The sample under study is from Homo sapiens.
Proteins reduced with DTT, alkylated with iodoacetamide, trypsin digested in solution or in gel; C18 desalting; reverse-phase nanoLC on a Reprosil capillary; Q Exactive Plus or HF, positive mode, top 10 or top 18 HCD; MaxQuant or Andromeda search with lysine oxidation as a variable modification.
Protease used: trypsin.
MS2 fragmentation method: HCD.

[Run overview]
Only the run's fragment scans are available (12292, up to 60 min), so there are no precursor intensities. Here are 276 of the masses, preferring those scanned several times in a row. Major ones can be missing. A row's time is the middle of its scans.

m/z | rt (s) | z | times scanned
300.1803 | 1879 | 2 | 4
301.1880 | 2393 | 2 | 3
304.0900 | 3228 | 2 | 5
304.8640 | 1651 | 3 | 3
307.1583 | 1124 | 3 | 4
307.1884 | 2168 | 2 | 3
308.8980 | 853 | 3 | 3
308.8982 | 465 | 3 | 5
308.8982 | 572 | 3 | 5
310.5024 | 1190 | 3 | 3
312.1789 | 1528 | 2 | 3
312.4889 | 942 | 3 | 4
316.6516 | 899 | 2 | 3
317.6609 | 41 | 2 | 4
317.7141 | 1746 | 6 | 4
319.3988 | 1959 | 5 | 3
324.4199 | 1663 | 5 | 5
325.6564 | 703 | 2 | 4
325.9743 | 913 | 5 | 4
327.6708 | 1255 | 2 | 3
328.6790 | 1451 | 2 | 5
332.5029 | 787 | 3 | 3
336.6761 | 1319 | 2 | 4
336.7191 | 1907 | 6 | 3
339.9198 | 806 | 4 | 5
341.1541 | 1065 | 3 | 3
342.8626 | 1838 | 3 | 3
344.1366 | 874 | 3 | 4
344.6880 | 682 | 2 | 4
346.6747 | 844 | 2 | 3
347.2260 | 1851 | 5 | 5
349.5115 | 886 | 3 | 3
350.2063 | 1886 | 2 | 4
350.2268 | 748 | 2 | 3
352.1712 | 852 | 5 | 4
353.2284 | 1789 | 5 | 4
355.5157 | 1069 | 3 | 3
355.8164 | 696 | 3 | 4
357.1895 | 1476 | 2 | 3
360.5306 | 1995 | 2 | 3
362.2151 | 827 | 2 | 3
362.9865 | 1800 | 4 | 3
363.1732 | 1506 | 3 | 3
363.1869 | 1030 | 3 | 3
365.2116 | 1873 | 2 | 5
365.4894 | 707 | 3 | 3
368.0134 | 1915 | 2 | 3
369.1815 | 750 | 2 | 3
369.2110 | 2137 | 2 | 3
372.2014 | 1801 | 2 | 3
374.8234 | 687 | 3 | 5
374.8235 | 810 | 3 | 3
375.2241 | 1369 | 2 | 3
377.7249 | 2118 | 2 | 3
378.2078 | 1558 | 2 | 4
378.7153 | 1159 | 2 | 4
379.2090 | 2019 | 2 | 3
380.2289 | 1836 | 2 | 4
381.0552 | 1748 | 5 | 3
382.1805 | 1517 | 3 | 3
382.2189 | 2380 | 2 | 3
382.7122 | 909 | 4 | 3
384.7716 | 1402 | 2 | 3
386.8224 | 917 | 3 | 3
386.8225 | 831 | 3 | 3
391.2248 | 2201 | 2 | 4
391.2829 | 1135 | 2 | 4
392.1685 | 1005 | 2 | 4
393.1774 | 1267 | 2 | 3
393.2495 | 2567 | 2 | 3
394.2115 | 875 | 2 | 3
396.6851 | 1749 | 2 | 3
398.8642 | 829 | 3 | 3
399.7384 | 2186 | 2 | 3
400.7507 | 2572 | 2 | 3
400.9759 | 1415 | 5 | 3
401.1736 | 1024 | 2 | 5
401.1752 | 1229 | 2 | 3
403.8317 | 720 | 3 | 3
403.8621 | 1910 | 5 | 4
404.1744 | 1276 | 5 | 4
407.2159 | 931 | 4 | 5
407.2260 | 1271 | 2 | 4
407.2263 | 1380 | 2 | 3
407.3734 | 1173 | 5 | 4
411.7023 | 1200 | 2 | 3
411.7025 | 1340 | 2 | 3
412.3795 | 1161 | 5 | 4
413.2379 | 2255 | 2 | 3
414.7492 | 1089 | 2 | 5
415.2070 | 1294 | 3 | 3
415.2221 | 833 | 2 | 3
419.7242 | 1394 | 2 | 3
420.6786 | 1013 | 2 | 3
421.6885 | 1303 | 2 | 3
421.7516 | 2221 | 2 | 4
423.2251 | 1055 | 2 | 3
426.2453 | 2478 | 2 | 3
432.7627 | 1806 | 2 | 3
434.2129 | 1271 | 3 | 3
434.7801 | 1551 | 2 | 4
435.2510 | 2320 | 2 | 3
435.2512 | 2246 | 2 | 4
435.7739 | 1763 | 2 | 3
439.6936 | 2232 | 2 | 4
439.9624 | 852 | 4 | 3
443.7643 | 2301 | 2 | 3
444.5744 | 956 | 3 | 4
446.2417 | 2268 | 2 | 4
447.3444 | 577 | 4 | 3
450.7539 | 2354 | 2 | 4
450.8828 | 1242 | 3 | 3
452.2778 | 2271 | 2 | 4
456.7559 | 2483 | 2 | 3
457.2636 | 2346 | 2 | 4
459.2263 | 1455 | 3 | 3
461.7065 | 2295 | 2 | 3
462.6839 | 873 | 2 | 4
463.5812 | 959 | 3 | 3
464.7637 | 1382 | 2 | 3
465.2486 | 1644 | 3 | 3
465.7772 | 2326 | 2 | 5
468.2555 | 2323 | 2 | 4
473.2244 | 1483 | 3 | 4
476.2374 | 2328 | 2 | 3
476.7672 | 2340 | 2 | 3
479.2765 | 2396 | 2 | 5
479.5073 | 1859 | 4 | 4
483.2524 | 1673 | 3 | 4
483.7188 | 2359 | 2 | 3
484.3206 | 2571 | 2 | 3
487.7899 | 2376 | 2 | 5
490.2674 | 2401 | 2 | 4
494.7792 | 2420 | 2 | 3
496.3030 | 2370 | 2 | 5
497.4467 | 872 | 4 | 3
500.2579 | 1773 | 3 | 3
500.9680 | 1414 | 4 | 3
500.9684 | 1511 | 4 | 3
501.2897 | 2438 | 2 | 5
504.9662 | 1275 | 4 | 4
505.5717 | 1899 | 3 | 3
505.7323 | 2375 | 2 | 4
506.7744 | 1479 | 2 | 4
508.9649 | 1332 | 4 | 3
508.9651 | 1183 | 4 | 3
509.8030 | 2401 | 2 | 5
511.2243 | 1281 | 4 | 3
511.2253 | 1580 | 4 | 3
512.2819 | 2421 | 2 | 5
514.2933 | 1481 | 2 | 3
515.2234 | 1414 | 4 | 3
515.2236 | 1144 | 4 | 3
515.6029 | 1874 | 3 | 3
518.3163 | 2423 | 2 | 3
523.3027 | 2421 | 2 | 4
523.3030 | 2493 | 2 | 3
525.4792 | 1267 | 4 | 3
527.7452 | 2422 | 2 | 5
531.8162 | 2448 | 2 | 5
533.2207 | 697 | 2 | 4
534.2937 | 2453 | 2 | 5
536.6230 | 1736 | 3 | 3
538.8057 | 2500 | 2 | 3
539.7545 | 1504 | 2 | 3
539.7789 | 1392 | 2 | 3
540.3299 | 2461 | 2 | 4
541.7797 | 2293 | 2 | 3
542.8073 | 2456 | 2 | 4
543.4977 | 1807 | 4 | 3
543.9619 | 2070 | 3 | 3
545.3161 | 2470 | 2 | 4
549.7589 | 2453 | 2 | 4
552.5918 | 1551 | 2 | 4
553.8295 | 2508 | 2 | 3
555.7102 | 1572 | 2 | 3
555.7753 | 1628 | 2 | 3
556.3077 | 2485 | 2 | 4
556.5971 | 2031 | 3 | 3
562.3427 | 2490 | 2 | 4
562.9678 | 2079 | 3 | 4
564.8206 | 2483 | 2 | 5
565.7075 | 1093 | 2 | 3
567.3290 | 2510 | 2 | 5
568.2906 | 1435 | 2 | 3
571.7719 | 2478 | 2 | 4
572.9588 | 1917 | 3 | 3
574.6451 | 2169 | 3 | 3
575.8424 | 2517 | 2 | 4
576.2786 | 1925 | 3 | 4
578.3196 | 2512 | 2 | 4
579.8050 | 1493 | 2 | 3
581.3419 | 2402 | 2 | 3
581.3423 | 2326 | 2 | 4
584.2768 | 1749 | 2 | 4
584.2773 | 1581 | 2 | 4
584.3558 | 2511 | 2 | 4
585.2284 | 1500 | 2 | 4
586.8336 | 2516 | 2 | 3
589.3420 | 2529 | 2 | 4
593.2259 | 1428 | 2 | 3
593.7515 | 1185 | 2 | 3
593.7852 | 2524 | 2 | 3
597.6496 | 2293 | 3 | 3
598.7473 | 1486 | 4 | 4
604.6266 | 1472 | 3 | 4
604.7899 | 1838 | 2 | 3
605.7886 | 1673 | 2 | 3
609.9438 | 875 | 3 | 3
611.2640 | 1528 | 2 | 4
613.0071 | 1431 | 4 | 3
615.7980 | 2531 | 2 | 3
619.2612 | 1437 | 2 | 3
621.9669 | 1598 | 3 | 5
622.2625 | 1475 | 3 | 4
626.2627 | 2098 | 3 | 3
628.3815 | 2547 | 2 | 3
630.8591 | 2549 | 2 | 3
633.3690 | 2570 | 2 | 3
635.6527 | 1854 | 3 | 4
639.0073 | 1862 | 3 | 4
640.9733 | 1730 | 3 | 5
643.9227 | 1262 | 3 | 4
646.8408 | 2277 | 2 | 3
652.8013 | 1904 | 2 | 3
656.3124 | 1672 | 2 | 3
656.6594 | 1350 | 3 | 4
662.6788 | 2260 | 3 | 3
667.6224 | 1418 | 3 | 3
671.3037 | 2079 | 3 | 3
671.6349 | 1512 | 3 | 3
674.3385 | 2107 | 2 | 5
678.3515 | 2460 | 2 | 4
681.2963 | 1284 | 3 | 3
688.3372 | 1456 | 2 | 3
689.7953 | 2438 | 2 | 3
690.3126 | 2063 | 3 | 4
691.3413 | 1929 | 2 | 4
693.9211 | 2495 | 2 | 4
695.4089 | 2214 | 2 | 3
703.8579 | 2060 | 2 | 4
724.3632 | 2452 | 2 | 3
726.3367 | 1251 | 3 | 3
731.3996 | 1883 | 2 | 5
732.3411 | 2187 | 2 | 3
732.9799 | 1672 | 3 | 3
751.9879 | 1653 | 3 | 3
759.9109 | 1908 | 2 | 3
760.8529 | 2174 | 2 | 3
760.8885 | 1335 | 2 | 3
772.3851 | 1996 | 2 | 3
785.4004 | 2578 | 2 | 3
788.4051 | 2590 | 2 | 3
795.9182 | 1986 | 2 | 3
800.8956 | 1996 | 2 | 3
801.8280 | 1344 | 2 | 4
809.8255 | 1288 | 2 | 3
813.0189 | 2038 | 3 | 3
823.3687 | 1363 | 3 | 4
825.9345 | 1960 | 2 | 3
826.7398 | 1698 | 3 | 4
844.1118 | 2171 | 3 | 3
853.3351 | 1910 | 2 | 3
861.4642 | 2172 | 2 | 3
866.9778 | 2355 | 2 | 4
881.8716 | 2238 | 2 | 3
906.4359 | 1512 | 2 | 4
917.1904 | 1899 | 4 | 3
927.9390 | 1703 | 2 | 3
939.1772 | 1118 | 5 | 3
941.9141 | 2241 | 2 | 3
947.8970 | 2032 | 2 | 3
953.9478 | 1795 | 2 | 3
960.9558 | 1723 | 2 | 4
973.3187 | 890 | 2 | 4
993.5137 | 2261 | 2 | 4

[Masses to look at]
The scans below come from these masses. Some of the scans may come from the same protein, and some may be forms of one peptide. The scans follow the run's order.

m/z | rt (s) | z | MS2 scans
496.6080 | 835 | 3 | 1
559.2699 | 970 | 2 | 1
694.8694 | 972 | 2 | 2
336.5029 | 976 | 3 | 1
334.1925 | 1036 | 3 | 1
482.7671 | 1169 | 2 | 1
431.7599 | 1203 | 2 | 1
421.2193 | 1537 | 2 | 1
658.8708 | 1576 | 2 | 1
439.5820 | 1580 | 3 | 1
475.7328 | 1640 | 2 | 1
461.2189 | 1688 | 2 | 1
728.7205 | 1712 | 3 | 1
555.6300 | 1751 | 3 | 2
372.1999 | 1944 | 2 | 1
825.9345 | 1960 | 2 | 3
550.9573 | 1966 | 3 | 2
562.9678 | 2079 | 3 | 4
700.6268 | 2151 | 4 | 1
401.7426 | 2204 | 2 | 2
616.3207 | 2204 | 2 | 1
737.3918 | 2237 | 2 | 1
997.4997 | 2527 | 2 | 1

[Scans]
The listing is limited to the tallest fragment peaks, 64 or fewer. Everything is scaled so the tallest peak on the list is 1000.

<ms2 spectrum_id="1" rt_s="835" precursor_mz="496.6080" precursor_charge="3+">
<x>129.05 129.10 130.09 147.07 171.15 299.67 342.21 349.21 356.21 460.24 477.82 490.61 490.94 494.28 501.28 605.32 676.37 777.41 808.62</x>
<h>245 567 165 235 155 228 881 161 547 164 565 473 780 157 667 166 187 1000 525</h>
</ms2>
Candidate: RESKPLTAQQTTK
Conf.: very high
Other contenders: none found
Assigned peaks:
| m/z | ion |
|---|---|
| 129.10 | y1-H2O |
| 130.09 | y1-NH3 |
| 299.67 | b5 2+ |
| 349.21 | y3 |
| 356.21 | b6 2+ |
| 460.24 | y4-NH3 |
| 490.61 | p-H2O 3+ |
| 490.94 | p-NH3 3+ |
| 494.28 | y9 2+ |
| 501.28 | b4 |
| 605.32 | y5 |
| 676.37 | y6 |
| 777.41 | y7 |

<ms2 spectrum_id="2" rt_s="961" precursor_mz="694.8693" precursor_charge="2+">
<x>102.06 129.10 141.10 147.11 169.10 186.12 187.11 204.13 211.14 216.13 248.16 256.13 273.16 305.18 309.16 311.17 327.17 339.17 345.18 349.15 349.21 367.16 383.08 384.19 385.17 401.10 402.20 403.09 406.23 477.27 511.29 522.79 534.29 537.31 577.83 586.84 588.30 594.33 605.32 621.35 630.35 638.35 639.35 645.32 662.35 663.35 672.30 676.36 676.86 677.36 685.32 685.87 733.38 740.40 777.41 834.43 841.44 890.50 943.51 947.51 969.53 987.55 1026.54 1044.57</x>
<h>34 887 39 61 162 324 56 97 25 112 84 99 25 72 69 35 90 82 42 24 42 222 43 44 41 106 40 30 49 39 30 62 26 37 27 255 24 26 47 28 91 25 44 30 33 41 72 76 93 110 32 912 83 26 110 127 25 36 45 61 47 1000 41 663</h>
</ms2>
Candidate: ESKPLTAQQTTK[Carbamidomethyl]
Conf.: low
Other contenders: ESK[Carbamidomethyl]PLTAQQTTK - very low
Localization is not certain.
Assigned peaks for the first candidate:
| m/z | ion |
|---|---|
| 102.06 | a1 |
| 186.12 | y1-H2O |
| 187.11 | y1-NH3 |
| 204.13 | y1 |
| 305.18 | y2 |
| 327.17 | b3-H2O |
| 345.18 | b3 |
| 406.23 | y3 |
| 511.29 | internal-PLTAQ |
| 522.79 | y9 2+ |
| 537.31 | b5-H2O |
| 577.83 | y10-H2O 2+ |
| 586.84 | y10 2+ |
| 621.35 | y11-H2O 2+ |
| 630.35 | y11 2+ |
| 638.35 | b6-H2O |
| 639.35 | internal-PLTAQQ |
| 645.32 | y5-NH3 |
| 662.35 | y5 |
| 685.87 | p-H2O 2+ |
| 733.38 | y6 |
| 834.43 | y7 |
| 947.51 | y8 |
| 1044.57 | y9 |

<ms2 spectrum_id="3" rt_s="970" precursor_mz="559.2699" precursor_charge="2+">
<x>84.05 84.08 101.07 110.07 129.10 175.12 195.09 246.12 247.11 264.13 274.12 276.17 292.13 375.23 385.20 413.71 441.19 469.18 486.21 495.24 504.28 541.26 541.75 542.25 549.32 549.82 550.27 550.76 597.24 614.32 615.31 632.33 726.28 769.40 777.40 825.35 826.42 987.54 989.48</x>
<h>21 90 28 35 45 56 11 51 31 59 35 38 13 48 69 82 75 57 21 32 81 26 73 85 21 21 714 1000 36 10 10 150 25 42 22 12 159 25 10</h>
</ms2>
Candidate: QYGHQEVTR
Conf.: very high
Other contenders: none found
Assigned peaks:
| m/z | ion |
|---|---|
| 84.05 | imm E-H2O |
| 101.07 | a1 |
| 110.07 | imm H |
| 175.12 | y1 |
| 195.09 | internal-GH |
| 264.13 | a2 |
| 274.12 | b2-H2O |
| 276.17 | y2 |
| 292.13 | b2 |
| 375.23 | y3 |
| 385.20 | y6 2+ |
| 413.71 | y7 2+ |
| 469.18 | b4-NH3 |
| 486.21 | b4 |
| 495.24 | y8 2+ |
| 504.28 | y4 |
| 550.27 | p-H2O 2+ |
| 550.76 | p-NH3 2+ |
| 597.24 | b5-NH3 |
| 614.32 | y5-H2O |
| 615.31 | y5-NH3 |
| 632.33 | y5 |
| 726.28 | b6-NH3 |
| 769.40 | y6 |
| 825.35 | b7-NH3 |
| 826.42 | y7 |
| 989.48 | y8 |

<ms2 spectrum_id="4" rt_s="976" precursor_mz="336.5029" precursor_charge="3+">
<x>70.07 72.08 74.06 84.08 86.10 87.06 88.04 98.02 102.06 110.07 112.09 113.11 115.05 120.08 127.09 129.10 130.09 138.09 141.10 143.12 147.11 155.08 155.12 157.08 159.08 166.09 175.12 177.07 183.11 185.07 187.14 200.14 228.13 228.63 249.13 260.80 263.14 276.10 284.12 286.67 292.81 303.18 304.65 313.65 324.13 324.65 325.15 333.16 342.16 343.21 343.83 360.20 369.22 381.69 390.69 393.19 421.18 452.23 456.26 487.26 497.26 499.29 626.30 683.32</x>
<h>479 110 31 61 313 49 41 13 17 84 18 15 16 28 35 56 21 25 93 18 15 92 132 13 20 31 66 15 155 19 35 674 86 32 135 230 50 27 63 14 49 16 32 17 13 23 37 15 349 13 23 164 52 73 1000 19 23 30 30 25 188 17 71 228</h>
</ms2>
Candidate: NLPGEHGQR
Conf.: high
Other contenders: none found
Assigned peaks:
| m/z | ion |
|---|---|
| 70.07 | imm P |
| 86.10 | imm L/I |
| 87.06 | a1 |
| 102.06 | imm E |
| 110.07 | imm H |
| 112.09 | imm R-NH3 |
| 127.09 | internal-PG-CO |
| 155.08 | internal-PG |
| 175.12 | y1 |
| 200.14 | a2 |
| 228.13 | b2 |
| 249.13 | y4 2+ |
| 260.80 | y7 3+ |
| 284.12 | internal-PGE |
| 303.18 | y2 |
| 304.65 | y5-H2O 2+ |
| 313.65 | y5 2+ |
| 324.13 | internal-GEH |
| 333.16 | y6-H2O 2+ |
| 342.16 | y6 2+ |
| 360.20 | y3 |
| 381.69 | y7-H2O 2+ |
| 390.69 | y7 2+ |
| 421.18 | internal-PGEH |
| 497.26 | y4 |
| 626.30 | y5 |
| 683.32 | y6 |

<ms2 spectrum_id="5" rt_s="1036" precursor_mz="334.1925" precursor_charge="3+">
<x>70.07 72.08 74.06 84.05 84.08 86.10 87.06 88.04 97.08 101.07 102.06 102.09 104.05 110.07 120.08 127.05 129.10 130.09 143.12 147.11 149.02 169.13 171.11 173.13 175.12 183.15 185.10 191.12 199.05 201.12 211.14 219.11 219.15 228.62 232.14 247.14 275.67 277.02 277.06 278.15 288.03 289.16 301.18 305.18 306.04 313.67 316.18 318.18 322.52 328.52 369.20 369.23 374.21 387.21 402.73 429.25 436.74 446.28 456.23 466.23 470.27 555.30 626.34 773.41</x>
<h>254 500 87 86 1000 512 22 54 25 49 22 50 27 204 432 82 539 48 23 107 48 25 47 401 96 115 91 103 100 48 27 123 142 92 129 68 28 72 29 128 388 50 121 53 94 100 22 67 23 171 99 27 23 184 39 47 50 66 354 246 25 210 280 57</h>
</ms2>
Candidate: KVFAVSHGR
Conf.: very high
Other contenders: none found
Assigned peaks:
| m/z | ion |
|---|---|
| 72.08 | imm V |
| 84.08 | imm K-NH3 |
| 110.07 | imm H |
| 120.08 | imm F |
| 175.12 | y1 |
| 185.10 | y3 2+ |
| 211.14 | b2-NH3 |
| 228.62 | y4 2+ |
| 232.14 | y2 |
| 278.15 | y5 2+ |
| 313.67 | y6 2+ |
| 318.18 | internal-VFA |
| 328.52 | p-NH3 3+ |
| 369.20 | y3 |
| 387.21 | y7 2+ |
| 429.25 | b4-NH3 |
| 436.74 | y8 2+ |
| 446.28 | b4 |
| 456.23 | y4 |
| 555.30 | y5 |
| 626.34 | y6 |
| 773.41 | y7 |

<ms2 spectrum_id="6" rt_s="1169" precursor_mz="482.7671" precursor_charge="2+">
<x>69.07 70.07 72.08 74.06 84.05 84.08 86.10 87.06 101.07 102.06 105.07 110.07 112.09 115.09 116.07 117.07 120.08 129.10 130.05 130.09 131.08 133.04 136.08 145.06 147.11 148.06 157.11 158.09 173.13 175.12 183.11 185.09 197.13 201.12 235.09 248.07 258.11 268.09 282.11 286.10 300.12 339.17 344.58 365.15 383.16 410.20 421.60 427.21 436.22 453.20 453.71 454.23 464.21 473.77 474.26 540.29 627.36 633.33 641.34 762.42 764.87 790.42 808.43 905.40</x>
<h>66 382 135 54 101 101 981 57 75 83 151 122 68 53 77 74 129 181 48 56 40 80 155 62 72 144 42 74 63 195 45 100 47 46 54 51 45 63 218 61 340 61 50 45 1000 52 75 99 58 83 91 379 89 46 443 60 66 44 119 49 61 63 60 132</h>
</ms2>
Candidate: RAQITGYR
Conf.: low
Other contenders: none found
Assigned peaks:
| m/z | ion |
|---|---|
| 74.06 | imm T |
| 84.05 | imm Q-NH3 |
| 86.10 | imm L/I |
| 101.07 | imm Q |
| 112.09 | imm R-NH3 |
| 136.08 | imm Y |
| 157.11 | y1-H2O |
| 158.09 | y1-NH3 |
| 175.12 | y1 |
| 473.77 | p-H2O 2+ |
| 474.26 | p-NH3 2+ |
| 627.36 | b6 |
| 762.42 | a7 |
| 790.42 | b7 |
| 808.43 | y7 |

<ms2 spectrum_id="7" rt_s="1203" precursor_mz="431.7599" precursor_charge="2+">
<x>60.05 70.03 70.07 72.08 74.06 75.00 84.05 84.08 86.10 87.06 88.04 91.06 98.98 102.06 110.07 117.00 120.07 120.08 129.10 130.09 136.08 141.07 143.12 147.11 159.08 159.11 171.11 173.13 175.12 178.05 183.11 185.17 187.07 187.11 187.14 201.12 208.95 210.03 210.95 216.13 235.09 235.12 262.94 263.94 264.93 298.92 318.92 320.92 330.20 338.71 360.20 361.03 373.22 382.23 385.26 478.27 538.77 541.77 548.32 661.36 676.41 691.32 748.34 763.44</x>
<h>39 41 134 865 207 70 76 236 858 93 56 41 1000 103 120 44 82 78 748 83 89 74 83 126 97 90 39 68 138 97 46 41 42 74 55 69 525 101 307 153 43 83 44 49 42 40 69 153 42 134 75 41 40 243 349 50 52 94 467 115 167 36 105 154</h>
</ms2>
Candidate: VSKYPLR
Conf.: very high
Other contenders: none found
Assigned peaks:
| m/z | ion |
|---|---|
| 60.05 | imm S |
| 70.07 | imm P |
| 72.08 | imm V |
| 84.08 | imm K-NH3 |
| 86.10 | imm L/I |
| 136.08 | imm Y |
| 159.11 | a2 |
| 175.12 | y1 |
| 187.11 | b2 |
| 330.20 | y5-NH3 2+ |
| 338.71 | y5 2+ |
| 373.22 | y6-H2O 2+ |
| 382.23 | y6 2+ |
| 385.26 | y3 |
| 478.27 | b4 |
| 548.32 | y4 |
| 676.41 | y5 |
| 763.44 | y6 |

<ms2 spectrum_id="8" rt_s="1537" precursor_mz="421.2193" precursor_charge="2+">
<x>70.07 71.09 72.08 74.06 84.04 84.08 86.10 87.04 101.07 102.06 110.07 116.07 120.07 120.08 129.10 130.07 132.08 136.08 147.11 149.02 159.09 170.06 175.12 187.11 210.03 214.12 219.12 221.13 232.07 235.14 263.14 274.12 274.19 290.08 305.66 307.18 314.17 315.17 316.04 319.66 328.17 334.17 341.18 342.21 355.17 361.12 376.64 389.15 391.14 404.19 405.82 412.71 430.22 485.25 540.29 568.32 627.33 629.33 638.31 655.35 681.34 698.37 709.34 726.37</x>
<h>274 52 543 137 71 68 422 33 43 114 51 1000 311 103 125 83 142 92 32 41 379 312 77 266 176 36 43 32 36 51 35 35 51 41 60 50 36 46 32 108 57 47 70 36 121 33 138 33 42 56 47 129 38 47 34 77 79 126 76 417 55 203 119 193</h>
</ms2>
Candidate: WSRPQAP
Conf.: very high
Other contenders: none found
Assigned peaks:
| m/z | ion |
|---|---|
| 70.07 | imm P |
| 84.04 | imm Q-NH3 |
| 101.07 | imm Q |
| 116.07 | y1 |
| 159.09 | imm W |
| 187.11 | y2 |
| 274.12 | b2 |
| 315.17 | y3 |
| 319.66 | b5-NH3 2+ |
| 328.17 | b5 2+ |
| 355.17 | b6-NH3 2+ |
| 412.71 | p-NH3 2+ |
| 430.22 | b3 |
| 568.32 | y5 |
| 638.31 | b5-NH3 |
| 655.35 | y6 |
| 698.37 | a6 |
| 709.34 | b6-NH3 |
| 726.37 | b6 |

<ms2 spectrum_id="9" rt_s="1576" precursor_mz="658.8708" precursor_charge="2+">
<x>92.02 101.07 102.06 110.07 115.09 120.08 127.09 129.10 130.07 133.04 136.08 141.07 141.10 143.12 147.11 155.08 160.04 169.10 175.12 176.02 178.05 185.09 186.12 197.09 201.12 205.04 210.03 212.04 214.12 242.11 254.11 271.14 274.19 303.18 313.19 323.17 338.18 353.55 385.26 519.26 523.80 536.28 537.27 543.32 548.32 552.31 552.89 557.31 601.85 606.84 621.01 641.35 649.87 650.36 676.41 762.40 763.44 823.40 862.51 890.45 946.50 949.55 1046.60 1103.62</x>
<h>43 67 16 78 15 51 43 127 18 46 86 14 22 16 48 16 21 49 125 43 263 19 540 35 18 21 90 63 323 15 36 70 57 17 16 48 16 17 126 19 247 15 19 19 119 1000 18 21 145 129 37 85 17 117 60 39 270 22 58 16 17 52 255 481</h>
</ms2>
Compared with scan 7, this peptide measures about 454.22 Da heavier. The peaks in common include that scan's y1, y3, y4, y5 and y6.
Candidate: NVGPSVSKYPLR
Conf.: very high
Other contenders: none found
Assigned peaks:
| m/z | ion |
|---|---|
| 127.09 | internal-GP-CO |
| 136.08 | imm Y |
| 155.08 | internal-GP |
| 175.12 | y1 |
| 185.09 | internal-PS |
| 186.12 | a2 |
| 197.09 | b2-NH3 |
| 214.12 | b2 |
| 242.11 | internal-GPS |
| 254.11 | b3-NH3 |
| 271.14 | b3 |
| 385.26 | y3 |
| 523.80 | y9 2+ |
| 536.28 | b6-H2O |
| 537.27 | b6-NH3 |
| 543.32 | y10-H2O 2+ |
| 548.32 | y4 |
| 552.31 | y10 2+ |
| 601.85 | y11 2+ |
| 649.87 | p-H2O 2+ |
| 650.36 | p-NH3 2+ |
| 676.41 | y5 |
| 763.44 | y6 |
| 862.51 | y7 |
| 949.55 | y8 |
| 1046.60 | y9 |
| 1103.62 | y10 |

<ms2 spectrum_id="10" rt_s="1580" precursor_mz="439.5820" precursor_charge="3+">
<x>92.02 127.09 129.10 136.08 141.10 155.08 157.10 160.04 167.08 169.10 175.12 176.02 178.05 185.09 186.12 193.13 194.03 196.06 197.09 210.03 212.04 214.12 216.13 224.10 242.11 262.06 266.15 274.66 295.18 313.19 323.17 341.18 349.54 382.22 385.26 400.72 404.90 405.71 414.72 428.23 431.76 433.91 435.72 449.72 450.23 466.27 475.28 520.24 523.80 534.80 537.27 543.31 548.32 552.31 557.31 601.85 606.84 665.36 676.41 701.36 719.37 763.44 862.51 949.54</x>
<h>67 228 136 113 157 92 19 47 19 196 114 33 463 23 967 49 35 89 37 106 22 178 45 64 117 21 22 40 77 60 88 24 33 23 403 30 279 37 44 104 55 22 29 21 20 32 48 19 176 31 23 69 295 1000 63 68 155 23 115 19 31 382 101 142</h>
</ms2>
Same neutral mass as scan 9, at another charge and at about the same time. The peaks in common include scan 9's y4, y5, y6, y7, y8, y9 2+, y10 2+ and y11 2+.
Candidate: NVGPSVSKYPLR
Conf.: very high
Other contenders: none found
Assigned peaks:
| m/z | ion |
|---|---|
| 127.09 | internal-GP-CO |
| 129.10 | internal-VG-CO |
| 136.08 | imm Y |
| 155.08 | internal-GP |
| 157.10 | internal-VG |
| 167.08 | internal-PS-H2O |
| 175.12 | y1 |
| 185.09 | internal-PS |
| 186.12 | a2 |
| 193.13 | y3 2+ |
| 197.09 | b2-NH3 |
| 214.12 | b2 |
| 216.13 | internal-SK |
| 224.10 | internal-GPS-H2O |
| 242.11 | internal-GPS |
| 266.15 | y4-NH3 2+ |
| 274.66 | y4 2+ |
| 341.18 | internal-VGPS |
| 349.54 | y9 3+ |
| 382.22 | y6 2+ |
| 385.26 | y3 |
| 431.76 | y7 2+ |
| 433.91 | p-NH3 3+ |
| 466.27 | y8-H2O 2+ |
| 475.28 | y8 2+ |
| 523.80 | y9 2+ |
| 537.27 | b6-NH3 |
| 543.31 | y10-H2O 2+ |
| 548.32 | y4 |
| 552.31 | y10 2+ |
| 601.85 | y11 2+ |
| 676.41 | y5 |
| 763.44 | y6 |
| 862.51 | y7 |
| 949.54 | y8 |

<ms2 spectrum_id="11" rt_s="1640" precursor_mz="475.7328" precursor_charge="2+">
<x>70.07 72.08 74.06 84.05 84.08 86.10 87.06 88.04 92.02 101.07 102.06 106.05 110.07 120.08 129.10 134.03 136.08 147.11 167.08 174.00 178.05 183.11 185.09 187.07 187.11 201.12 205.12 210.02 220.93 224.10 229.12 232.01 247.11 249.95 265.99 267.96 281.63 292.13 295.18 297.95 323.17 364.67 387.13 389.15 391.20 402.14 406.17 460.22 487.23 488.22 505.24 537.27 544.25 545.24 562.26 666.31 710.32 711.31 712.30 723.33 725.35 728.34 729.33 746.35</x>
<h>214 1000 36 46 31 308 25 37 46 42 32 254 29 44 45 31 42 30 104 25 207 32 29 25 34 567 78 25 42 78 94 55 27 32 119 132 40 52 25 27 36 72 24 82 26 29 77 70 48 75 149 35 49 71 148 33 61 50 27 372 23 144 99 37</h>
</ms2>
Candidate: QYNVGPSVS
Conf.: very high
Other contenders: none found
Assigned peaks:
| m/z | ion |
|---|---|
| 70.07 | imm P |
| 72.08 | imm V |
| 84.05 | imm Q-NH3 |
| 87.06 | imm N |
| 88.04 | y1-H2O |
| 101.07 | a1 |
| 106.05 | y1 |
| 136.08 | imm Y |
| 167.08 | internal-PS-H2O |
| 185.09 | internal-PS |
| 187.11 | y2-H2O |
| 205.12 | y2 |
| 292.13 | b2 |
| 389.15 | b3-NH3 |
| 406.17 | b3 |
| 487.23 | b4-H2O |
| 488.22 | b4-NH3 |
| 505.24 | b4 |
| 544.25 | b5-H2O |
| 545.24 | b5-NH3 |
| 562.26 | b5 |
| 728.34 | b7-H2O |
| 746.35 | b7 |

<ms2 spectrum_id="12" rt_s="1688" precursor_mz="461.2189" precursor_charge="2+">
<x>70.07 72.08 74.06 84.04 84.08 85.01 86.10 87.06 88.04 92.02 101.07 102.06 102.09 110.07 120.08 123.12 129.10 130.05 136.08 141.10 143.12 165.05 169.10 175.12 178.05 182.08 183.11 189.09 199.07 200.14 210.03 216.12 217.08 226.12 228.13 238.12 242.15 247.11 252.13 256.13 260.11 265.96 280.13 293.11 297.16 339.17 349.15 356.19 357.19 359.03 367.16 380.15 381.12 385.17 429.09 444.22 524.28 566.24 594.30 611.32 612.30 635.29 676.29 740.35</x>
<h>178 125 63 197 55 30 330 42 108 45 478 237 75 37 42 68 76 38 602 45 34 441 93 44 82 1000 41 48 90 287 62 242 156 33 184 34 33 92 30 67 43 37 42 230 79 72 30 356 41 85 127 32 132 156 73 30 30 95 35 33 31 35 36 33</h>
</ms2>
Candidate: NLQPASEY
Conf.: high
Other contenders: none found
Assigned peaks:
| m/z | ion |
|---|---|
| 70.07 | imm P |
| 84.04 | imm E-H2O |
| 86.10 | imm L/I |
| 87.06 | a1 |
| 101.07 | imm Q |
| 102.06 | imm E |
| 136.08 | imm Y |
| 141.10 | internal-PA-CO |
| 169.10 | internal-PA |
| 182.08 | y1 |
| 189.09 | internal-SE-CO |
| 199.07 | internal-SE-H2O |
| 200.14 | a2 |
| 217.08 | internal-SE |
| 226.12 | internal-QP |
| 228.13 | b2 |
| 238.12 | internal-PAS-H2O |
| 242.15 | internal-LQ |
| 256.13 | internal-PAS |
| 293.11 | y2-H2O |
| 297.16 | internal-QPA |
| 339.17 | b3-NH3 |
| 356.19 | b3 |
| 380.15 | y3-H2O |
| 385.17 | internal-PASE |
| 524.28 | b5 |
| 566.24 | y5 |
| 611.32 | b6 |
| 676.29 | y6-H2O |
| 740.35 | b7 |

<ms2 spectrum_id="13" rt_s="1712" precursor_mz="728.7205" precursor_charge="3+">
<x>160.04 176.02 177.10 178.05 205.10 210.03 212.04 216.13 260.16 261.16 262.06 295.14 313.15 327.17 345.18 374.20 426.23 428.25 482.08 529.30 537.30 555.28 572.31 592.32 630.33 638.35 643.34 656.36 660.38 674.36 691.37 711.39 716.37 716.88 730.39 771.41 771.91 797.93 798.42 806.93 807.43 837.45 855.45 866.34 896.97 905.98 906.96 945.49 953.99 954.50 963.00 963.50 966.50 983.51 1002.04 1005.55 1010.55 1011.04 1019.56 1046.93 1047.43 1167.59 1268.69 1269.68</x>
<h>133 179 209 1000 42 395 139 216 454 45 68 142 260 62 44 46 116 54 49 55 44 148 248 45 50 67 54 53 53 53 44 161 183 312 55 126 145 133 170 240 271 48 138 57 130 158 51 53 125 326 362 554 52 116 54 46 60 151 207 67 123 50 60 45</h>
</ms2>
Candidate: ESKPLTAQQTTKLDAPTNLQ
Conf.: high
Other contenders: none found
Assigned peaks:
| m/z | ion |
|---|---|
| 216.13 | internal-SK |
| 260.16 | y2 |
| 295.14 | internal-PTN-H2O |
| 313.15 | internal-PTN |
| 327.17 | b3-H2O |
| 345.18 | b3 |
| 374.20 | y3 |
| 426.23 | internal-PTNL |
| 537.30 | b5-H2O |
| 555.28 | y5-NH3 |
| 572.31 | y5 |
| 592.32 | y11-H2O 2+ |
| 638.35 | b6-H2O |
| 643.34 | y6 |
| 656.36 | b6 |
| 771.41 | b14 2+ |
| 771.91 | b14 2+ 13C |
| 797.93 | b15-H2O 2+ |
| 798.42 | b15-NH3 2+ |
| 806.93 | b15 2+ |
| 807.43 | b15 2+ 13C |
| 837.45 | b8-H2O |
| 855.45 | b8 |
| 896.97 | b17-H2O 2+ |
| 905.98 | b17 2+ |
| 953.99 | b18-H2O 2+ |
| 954.50 | b18-NH3 2+ |
| 963.00 | b18 2+ |
| 963.50 | b18 2+ 13C |
| 966.50 | b9-NH3 |
| 983.51 | b9 |
| 1010.55 | b19-H2O 2+ |
| 1011.04 | b19-NH3 2+ |
| 1019.56 | b19 2+ |
| 1167.59 | b11-H2O |

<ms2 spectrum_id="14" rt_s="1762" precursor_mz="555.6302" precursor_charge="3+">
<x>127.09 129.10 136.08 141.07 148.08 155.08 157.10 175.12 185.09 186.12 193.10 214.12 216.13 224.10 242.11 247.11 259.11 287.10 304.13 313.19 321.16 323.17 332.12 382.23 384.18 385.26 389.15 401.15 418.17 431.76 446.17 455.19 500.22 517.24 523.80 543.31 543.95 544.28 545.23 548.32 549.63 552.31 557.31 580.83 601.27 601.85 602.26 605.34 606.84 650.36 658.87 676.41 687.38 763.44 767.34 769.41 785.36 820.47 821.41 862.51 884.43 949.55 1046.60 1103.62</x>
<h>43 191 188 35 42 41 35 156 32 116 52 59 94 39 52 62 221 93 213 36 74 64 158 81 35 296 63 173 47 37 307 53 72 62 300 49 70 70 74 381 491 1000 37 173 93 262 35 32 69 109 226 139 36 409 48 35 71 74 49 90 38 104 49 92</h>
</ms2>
Candidate: [Carbamidomethyl]-QYNVGPSVSKYPLR
Conf.: very low
Other contenders: none found
Assigned peaks:
| m/z | ion |
|---|---|
| 127.09 | internal-GP-CO |
| 129.10 | internal-VG-CO |
| 136.08 | imm Y |
| 155.08 | internal-GP |
| 157.10 | internal-VG |
| 175.12 | y1 |
| 185.09 | internal-PS |
| 186.12 | internal-NV-CO |
| 214.12 | internal-NV |
| 216.13 | internal-SK |
| 224.10 | internal-GPS-H2O |
| 242.11 | internal-GPS |
| 321.16 | a2 |
| 332.12 | b2-NH3 |
| 382.23 | y6 2+ |
| 385.26 | y3 |
| 431.76 | y7 2+ |
| 446.17 | b3-NH3 |
| 523.80 | y9 2+ |
| 543.31 | y10-H2O 2+ |
| 545.23 | b4-NH3 |
| 548.32 | y4 |
| 549.63 | p-H2O 3+ |
| 552.31 | y10 2+ |
| 601.27 | b5-H2O |
| 601.85 | y11 2+ |
| 650.36 | y12-NH3 2+ |
| 658.87 | y12 2+ |
| 676.41 | y5 |
| 763.44 | y6 |
| 785.36 | b7-H2O |
| 862.51 | y7 |
| 884.43 | b8-H2O |
| 949.55 | y8 |
| 1046.60 | y9 |
| 1103.62 | y10 |

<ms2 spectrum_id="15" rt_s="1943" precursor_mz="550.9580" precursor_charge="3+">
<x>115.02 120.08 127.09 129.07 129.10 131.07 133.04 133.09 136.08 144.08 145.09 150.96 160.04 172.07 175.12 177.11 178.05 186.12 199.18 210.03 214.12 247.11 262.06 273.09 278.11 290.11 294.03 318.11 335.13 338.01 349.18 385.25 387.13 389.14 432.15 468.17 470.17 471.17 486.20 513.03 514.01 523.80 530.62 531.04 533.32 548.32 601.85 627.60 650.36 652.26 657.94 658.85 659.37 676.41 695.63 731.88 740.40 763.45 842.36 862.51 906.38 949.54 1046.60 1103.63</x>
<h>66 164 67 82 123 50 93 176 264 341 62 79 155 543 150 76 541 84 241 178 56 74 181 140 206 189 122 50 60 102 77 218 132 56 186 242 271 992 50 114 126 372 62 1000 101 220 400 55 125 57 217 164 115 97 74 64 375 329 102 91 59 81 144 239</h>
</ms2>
Against scan 9, the neutral mass is about 334.13 Da heavier. The peaks in common include scan 9's y5, y6, y7, y8, y9, y9 2+, y10 and y11 2+.
Candidate: [Carbamyl]-QYNVGPSVSKYPLR
Conf.: moderate
Other contenders: none found
Assigned peaks:
| m/z | ion |
|---|---|
| 136.08 | imm Y |
| 144.08 | a1 |
| 172.07 | b1 |
| 175.12 | y1 |
| 318.11 | b2-NH3 |
| 335.13 | b2 |
| 385.25 | y3 |
| 432.15 | b3-NH3 |
| 523.80 | y9 2+ |
| 548.32 | y4 |
| 601.85 | y11 2+ |
| 650.36 | y12-NH3 2+ |
| 676.41 | y5 |
| 731.88 | y13-NH3 2+ |
| 740.40 | y13 2+ |
| 763.45 | y6 |
| 862.51 | y7 |
| 949.54 | y8 |
| 1046.60 | y9 |
| 1103.63 | y10 |

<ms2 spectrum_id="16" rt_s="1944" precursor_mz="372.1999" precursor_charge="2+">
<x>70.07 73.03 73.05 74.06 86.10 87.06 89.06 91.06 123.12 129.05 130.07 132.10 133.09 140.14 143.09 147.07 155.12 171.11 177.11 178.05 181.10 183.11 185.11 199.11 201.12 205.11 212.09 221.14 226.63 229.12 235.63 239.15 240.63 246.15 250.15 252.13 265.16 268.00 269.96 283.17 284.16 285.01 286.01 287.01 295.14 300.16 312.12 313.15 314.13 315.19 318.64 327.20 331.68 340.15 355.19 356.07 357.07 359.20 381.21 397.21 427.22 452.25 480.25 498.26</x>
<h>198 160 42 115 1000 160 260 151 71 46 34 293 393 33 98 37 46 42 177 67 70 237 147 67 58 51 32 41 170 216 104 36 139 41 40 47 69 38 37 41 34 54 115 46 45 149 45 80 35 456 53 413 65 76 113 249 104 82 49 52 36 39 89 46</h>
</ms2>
Candidate: LDAPTNL
Conf.: high
Other contenders: none found
Assigned peaks:
| m/z | ion |
|---|---|
| 70.07 | imm P |
| 74.06 | imm T |
| 86.10 | imm L/I |
| 87.06 | imm N |
| 132.10 | y1 |
| 201.12 | a2 |
| 229.12 | b2 |
| 246.15 | y2 |
| 295.14 | internal-PTN-H2O |
| 300.16 | b3 |
| 313.15 | internal-PTN |
| 397.21 | b4 |
| 427.22 | y4-NH3 |
| 480.25 | b5-H2O |
| 498.26 | b5 |

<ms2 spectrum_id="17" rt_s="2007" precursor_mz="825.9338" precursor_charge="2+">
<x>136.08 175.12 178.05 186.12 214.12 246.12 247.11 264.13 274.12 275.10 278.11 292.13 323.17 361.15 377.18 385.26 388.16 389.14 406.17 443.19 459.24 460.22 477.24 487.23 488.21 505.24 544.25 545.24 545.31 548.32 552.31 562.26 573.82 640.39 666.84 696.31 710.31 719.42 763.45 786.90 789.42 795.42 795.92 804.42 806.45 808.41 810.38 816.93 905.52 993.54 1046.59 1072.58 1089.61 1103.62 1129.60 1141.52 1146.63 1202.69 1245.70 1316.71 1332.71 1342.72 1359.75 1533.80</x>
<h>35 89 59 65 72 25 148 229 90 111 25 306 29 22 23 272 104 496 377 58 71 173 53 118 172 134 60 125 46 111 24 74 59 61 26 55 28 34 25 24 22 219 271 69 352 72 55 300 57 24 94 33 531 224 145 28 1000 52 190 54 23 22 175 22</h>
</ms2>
Against scan 9, this peptide measures about 334.13 Da heavier. Shared peaks include that scan's y1, y3 and y4.
Candidate: QYNVGPSVSK[Carbamyl]YPLR
Conf.: high
Other contenders: none found
Assigned peaks:
| m/z | ion |
|---|---|
| 136.08 | imm Y |
| 175.12 | y1 |
| 186.12 | internal-NV-CO |
| 214.12 | internal-NV |
| 264.13 | a2 |
| 274.12 | b2-H2O |
| 275.10 | b2-NH3 |
| 278.11 | internal-YN |
| 292.13 | b2 |
| 377.18 | internal-YNV |
| 385.26 | y3 |
| 388.16 | b3-H2O |
| 389.14 | b3-NH3 |
| 406.17 | b3 |
| 477.24 | a4 |
| 487.23 | b4-H2O |
| 488.21 | b4-NH3 |
| 505.24 | b4 |
| 544.25 | b5-H2O |
| 545.24 | b5-NH3 |
| 545.31 | y9 2+ |
| 548.32 | y4 |
| 562.26 | b5 |
| 573.82 | y10 2+ |
| 719.42 | y5 |
| 789.42 | y6-NH3 |
| 806.45 | y6 |
| 816.93 | p-H2O 2+ |
| 905.52 | y7 |
| 1072.58 | y9-NH3 |
| 1089.61 | y9 |
| 1129.60 | y10-NH3 |
| 1146.63 | y10 |
| 1245.70 | y11 |
| 1342.72 | y12-NH3 |
| 1359.75 | y12 |

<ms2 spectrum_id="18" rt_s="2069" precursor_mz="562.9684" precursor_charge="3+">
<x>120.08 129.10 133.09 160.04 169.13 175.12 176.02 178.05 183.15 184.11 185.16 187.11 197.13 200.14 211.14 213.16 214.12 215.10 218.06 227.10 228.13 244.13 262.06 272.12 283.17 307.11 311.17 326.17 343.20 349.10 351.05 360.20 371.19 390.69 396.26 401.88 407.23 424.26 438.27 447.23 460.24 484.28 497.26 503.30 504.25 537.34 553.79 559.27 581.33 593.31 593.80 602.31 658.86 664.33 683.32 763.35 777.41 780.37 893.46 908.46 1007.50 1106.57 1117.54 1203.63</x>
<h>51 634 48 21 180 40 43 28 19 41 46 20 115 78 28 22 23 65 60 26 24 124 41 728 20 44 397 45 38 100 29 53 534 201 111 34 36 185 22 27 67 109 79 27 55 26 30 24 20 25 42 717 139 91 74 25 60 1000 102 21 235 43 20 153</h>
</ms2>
Candidate: [Carbamidomethyl]-VDVIPVNLPGEHGQR
Conf.: low
Other contenders: VD[Carbamidomethyl]VIPVNLPGEHGQR - very low
Localization is not certain.
Assigned peaks for the first candidate:
| m/z | ion |
|---|---|
| 129.10 | a1 |
| 169.13 | internal-PV-CO |
| 175.12 | y1 |
| 183.15 | internal-IP-CO |
| 185.16 | internal-VI-CO |
| 187.11 | internal-DV-CO |
| 197.13 | internal-PV |
| 200.14 | internal-NL-CO |
| 211.14 | internal-IP |
| 213.16 | internal-VI |
| 214.12 | internal-VN |
| 215.10 | internal-DV |
| 228.13 | internal-NL |
| 244.13 | a2 |
| 272.12 | b2 |
| 311.17 | internal-PVN |
| 343.20 | a3 |
| 360.20 | y3 |
| 371.19 | b3 |
| 390.69 | y7 2+ |
| 424.26 | internal-IPVN |
| 447.23 | y8 2+ |
| 484.28 | b4 |
| 497.26 | y4 |
| 504.25 | y9 2+ |
| 553.79 | y10 2+ |
| 581.33 | b5 |
| 593.31 | y11-H2O 2+ |
| 593.80 | y11-NH3 2+ |
| 602.31 | y11 2+ |
| 658.86 | y12 2+ |
| 683.32 | y6 |
| 763.35 | y7-NH3 |
| 777.41 | b7-NH3 |
| 780.37 | y7 |
| 893.46 | y8 |
| 1007.50 | y9 |
| 1106.57 | y10 |
| 1203.63 | y11 |

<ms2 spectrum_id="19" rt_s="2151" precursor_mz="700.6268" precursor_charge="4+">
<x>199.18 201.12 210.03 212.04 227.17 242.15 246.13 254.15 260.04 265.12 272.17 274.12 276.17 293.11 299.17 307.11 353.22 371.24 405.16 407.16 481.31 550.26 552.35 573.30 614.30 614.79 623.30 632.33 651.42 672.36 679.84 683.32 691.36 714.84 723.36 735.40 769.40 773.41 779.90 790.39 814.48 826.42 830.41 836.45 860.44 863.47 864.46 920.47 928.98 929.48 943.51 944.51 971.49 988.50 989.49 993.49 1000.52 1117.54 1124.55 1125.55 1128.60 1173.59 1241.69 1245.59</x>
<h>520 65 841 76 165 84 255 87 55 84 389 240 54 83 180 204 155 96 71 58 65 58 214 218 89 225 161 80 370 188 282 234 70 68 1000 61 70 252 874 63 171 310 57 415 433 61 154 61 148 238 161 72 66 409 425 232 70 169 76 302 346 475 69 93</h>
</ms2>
Against scan 3, this peptide measures about 1681.95 Da heavier. Shared peaks include scan 3's y2, y5, y6, y7 and y8.
Candidate: GLKPGVVYEGQLISIQQYGHQEVTR
Conf.: very high
Other contenders: none found
Assigned peaks:
| m/z | ion |
|---|---|
| 199.18 | internal-LI-CO |
| 201.12 | internal-IS |
| 227.17 | internal-LI |
| 242.15 | internal-QL |
| 254.15 | internal-PGV |
| 265.12 | internal-YE-CO |
| 276.17 | y2 |
| 293.11 | internal-YE |
| 299.17 | internal-GQL |
| 353.22 | internal-PGVV |
| 550.26 | y9-H2O 2+ |
| 552.35 | b6 |
| 614.30 | y10-H2O 2+ |
| 614.79 | y10-NH3 2+ |
| 623.30 | y10 2+ |
| 632.33 | y5 |
| 651.42 | b7 |
| 679.84 | y11 2+ |
| 714.84 | y12-NH3 2+ |
| 723.36 | y12 2+ |
| 769.40 | y6 |
| 779.90 | y13 2+ |
| 814.48 | b8 |
| 826.42 | y7 |
| 836.45 | y14 2+ |
| 920.47 | y16-NH3 2+ |
| 928.98 | y16 2+ |
| 929.48 | y16 2+ 13C |
| 943.51 | b9 |
| 971.49 | y8-H2O |
| 989.49 | y8 |
| 993.49 | y17 2+ |
| 1117.54 | y9 |
| 1124.55 | y19 2+ |
| 1128.60 | b11 |
| 1241.69 | b12 |
| 1245.59 | y10 |

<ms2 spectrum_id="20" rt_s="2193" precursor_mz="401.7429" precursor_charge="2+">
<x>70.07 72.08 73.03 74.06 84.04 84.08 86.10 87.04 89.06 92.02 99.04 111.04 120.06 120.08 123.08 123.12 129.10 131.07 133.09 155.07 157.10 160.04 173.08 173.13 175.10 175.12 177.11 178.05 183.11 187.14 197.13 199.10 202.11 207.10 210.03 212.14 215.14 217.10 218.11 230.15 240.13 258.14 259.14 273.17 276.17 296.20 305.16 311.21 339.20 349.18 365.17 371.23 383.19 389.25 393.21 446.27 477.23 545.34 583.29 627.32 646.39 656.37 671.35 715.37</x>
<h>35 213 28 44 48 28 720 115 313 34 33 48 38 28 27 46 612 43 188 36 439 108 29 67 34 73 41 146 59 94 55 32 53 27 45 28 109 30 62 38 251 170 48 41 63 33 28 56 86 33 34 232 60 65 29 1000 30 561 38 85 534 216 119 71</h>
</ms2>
Candidate: [Carbamyl]-LTVGLTR
Conf.: high
Other contenders: none found
Assigned peaks:
| m/z | ion |
|---|---|
| 72.08 | imm V |
| 74.06 | imm T |
| 86.10 | imm L/I |
| 129.10 | a1 |
| 157.10 | b1 |
| 175.12 | y1 |
| 187.14 | internal-LT-CO |
| 197.13 | internal-LT-H2O |
| 215.14 | internal-LT |
| 230.15 | a2 |
| 240.13 | b2-H2O |
| 258.14 | b2 |
| 259.14 | y2-NH3 |
| 273.17 | y5 2+ |
| 276.17 | y2 |
| 339.20 | b3-H2O |
| 389.25 | y3 |
| 446.27 | y4 |
| 545.34 | y5 |
| 646.39 | y6 |

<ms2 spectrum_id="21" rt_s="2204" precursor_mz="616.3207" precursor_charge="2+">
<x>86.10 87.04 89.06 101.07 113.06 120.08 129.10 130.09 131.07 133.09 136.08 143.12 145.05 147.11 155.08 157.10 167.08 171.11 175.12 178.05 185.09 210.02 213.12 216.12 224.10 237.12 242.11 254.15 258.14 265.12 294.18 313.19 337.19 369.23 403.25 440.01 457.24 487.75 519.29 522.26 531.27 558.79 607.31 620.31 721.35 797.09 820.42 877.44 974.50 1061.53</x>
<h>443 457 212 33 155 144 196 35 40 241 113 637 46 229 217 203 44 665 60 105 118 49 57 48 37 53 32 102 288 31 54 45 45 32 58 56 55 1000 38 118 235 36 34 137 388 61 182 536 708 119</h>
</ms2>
Candidate: GLSPGVTYYFK
Conf.: very high
Other contenders: none found
Assigned peaks:
| m/z | ion |
|---|---|
| 86.10 | imm L/I |
| 120.08 | imm F |
| 129.10 | y1-H2O |
| 130.09 | y1-NH3 |
| 136.08 | imm Y |
| 143.12 | a2 |
| 147.11 | y1 |
| 155.08 | internal-PG |
| 157.10 | internal-GV |
| 167.08 | internal-SP-H2O |
| 171.11 | b2 |
| 185.09 | internal-SP |
| 224.10 | internal-SPG-H2O |
| 237.12 | internal-TY-CO |
| 242.11 | internal-SPG |
| 254.15 | internal-PGV |
| 258.14 | b3 |
| 265.12 | internal-TY |
| 294.18 | y2 |
| 337.19 | b4-H2O |
| 457.24 | y3 |
| 487.75 | y8 2+ |
| 522.26 | y9-H2O 2+ |
| 531.27 | y9 2+ |
| 607.31 | p-H2O 2+ |
| 620.31 | y4 |
| 721.35 | y5 |
| 820.42 | y6 |
| 877.44 | y7 |
| 974.50 | y8 |
| 1061.53 | y9 |

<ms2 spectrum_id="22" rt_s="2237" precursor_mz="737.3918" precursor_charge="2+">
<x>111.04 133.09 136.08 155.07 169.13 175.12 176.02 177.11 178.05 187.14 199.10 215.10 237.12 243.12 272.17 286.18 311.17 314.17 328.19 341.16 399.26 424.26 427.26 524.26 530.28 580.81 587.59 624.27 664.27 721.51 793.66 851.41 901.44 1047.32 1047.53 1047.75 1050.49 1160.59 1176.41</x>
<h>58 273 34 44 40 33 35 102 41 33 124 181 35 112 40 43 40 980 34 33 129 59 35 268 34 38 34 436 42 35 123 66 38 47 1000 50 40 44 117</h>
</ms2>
Candidate: VDVIPVNLPGEHGQ
Conf.: high
Other contenders: none found
Assigned peaks:
| m/z | ion |
|---|---|
| 215.10 | b2 |
| 286.18 | a3 |
| 311.17 | internal-PVN |
| 314.17 | b3 |
| 328.19 | internal-DVI |
| 341.16 | y3 |
| 399.26 | a4 |
| 424.26 | internal-IPVN |
| 427.26 | b4 |
| 524.26 | y10 2+ |
| 580.81 | y11 2+ |
| 624.27 | y6 |
| 851.41 | y8 |
| 1047.53 | y10 |
| 1160.59 | y11 |

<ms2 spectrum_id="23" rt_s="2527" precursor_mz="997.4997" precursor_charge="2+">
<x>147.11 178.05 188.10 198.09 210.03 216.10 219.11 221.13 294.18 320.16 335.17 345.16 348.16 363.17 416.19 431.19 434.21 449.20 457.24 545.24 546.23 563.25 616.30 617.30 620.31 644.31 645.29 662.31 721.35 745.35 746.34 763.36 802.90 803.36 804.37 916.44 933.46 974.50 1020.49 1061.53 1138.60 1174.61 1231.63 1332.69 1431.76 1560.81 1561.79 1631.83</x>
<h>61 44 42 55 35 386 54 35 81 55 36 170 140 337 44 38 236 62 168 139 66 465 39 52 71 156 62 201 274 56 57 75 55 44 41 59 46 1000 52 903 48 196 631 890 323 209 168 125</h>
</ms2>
Compared with scan 21, this peptide measures about 762.36 Da heavier. Shared peaks include that scan's y1, y2, y3, y4, y5, y8 and y9. Shifted by that mass: scan 21's b2 to 933.46 (b9 here), b3 to 1020.49 (b10 here).
Candidate: NTFAEVTGLSPGVTYYFK
Conf.: very high
Other contenders: none found
Assigned peaks:
| m/z | ion |
|---|---|
| 147.11 | y1 |
| 188.10 | a2 |
| 198.09 | b2-H2O |
| 216.10 | b2 |
| 219.11 | internal-FA |
| 294.18 | y2 |
| 320.16 | internal-TFA |
| 335.17 | a3 |
| 345.16 | b3-H2O |
| 348.16 | internal-FAE |
| 363.17 | b3 |
| 416.19 | b4-H2O |
| 434.21 | b4 |
| 449.20 | internal-TFAE |
| 457.24 | y3 |
| 545.24 | b5-H2O |
| 546.23 | b5-NH3 |
| 563.25 | b5 |
| 620.31 | y4 |
| 644.31 | b6-H2O |
| 645.29 | b6-NH3 |
| 662.31 | b6 |
| 721.35 | y5 |
| 745.35 | b7-H2O |
| 746.34 | b7-NH3 |
| 763.36 | b7 |
| 803.36 | b8-NH3 |
| 916.44 | b9-NH3 |
| 933.46 | b9 |
| 974.50 | y8 |
| 1020.49 | b10 |
| 1061.53 | y9 |
| 1174.61 | y10 |
| 1231.63 | y11 |
| 1332.69 | y12 |
| 1431.76 | y13 |
| 1560.81 | y14 |
| 1631.83 | y15 |

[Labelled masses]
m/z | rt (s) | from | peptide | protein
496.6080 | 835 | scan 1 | RESKPLTAQQTTK | FN1
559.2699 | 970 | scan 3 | QYGHQEVTR | FN1
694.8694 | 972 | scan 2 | ESKPLTAQQTTK[Carbamidomethyl] (uncertain) | FN1, if the peptide is right
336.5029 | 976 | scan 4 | NLPGEHGQR | FN1
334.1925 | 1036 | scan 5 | KVFAVSHGR | FN1
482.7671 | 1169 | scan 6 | RAQITGYR (only a guess) | FN1, if the peptide is right
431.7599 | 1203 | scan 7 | VSKYPLR | FN1
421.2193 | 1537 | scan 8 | WSRPQAP | FN1
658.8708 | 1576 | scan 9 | NVGPSVSKYPLR | FN1
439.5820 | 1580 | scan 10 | NVGPSVSKYPLR | FN1
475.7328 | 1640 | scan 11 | QYNVGPSVS | FN1
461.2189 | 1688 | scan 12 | NLQPASEY | FN1
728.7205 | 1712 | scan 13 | ESKPLTAQQTTKLDAPTNLQ | FN1
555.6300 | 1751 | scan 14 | [Carbamidomethyl]-QYNVGPSVSKYPLR (only a guess) | FN1, if the peptide is right
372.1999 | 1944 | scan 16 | LDAPTNL | FN1
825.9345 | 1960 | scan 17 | QYNVGPSVSK[Carbamyl]YPLR | FN1
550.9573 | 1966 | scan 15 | [Carbamyl]-QYNVGPSVSKYPLR (uncertain) | FN1, if the peptide is right
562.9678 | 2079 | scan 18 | [Carbamidomethyl]-VDVIPVNLPGEHGQR (only a guess) | FN1, if the peptide is right
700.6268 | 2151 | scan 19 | GLKPGVVYEGQLISIQQYGHQEVTR | FN1
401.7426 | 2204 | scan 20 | [Carbamyl]-LTVGLTR | FN1
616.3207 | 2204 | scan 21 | GLSPGVTYYFK | FN1
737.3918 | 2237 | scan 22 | VDVIPVNLPGEHGQ | FN1
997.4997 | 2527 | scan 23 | NTFAEVTGLSPGVTYYFK | FN1

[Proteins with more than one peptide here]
- Scans 1, 3, 4, 5, 7, 8, 9, 10, 11, 12, 13, 16, 17, 19, 20, 21, 22 and 23: 17 peptides of Fibronectin (FN1, P02751). These scans cover residues 670-694, 831-837, 939-953, 959-1004, 1029-1035 and 1041-1062 of its 2477 residues. Scans 2, 6, 14, 15 and 18 may belong here too.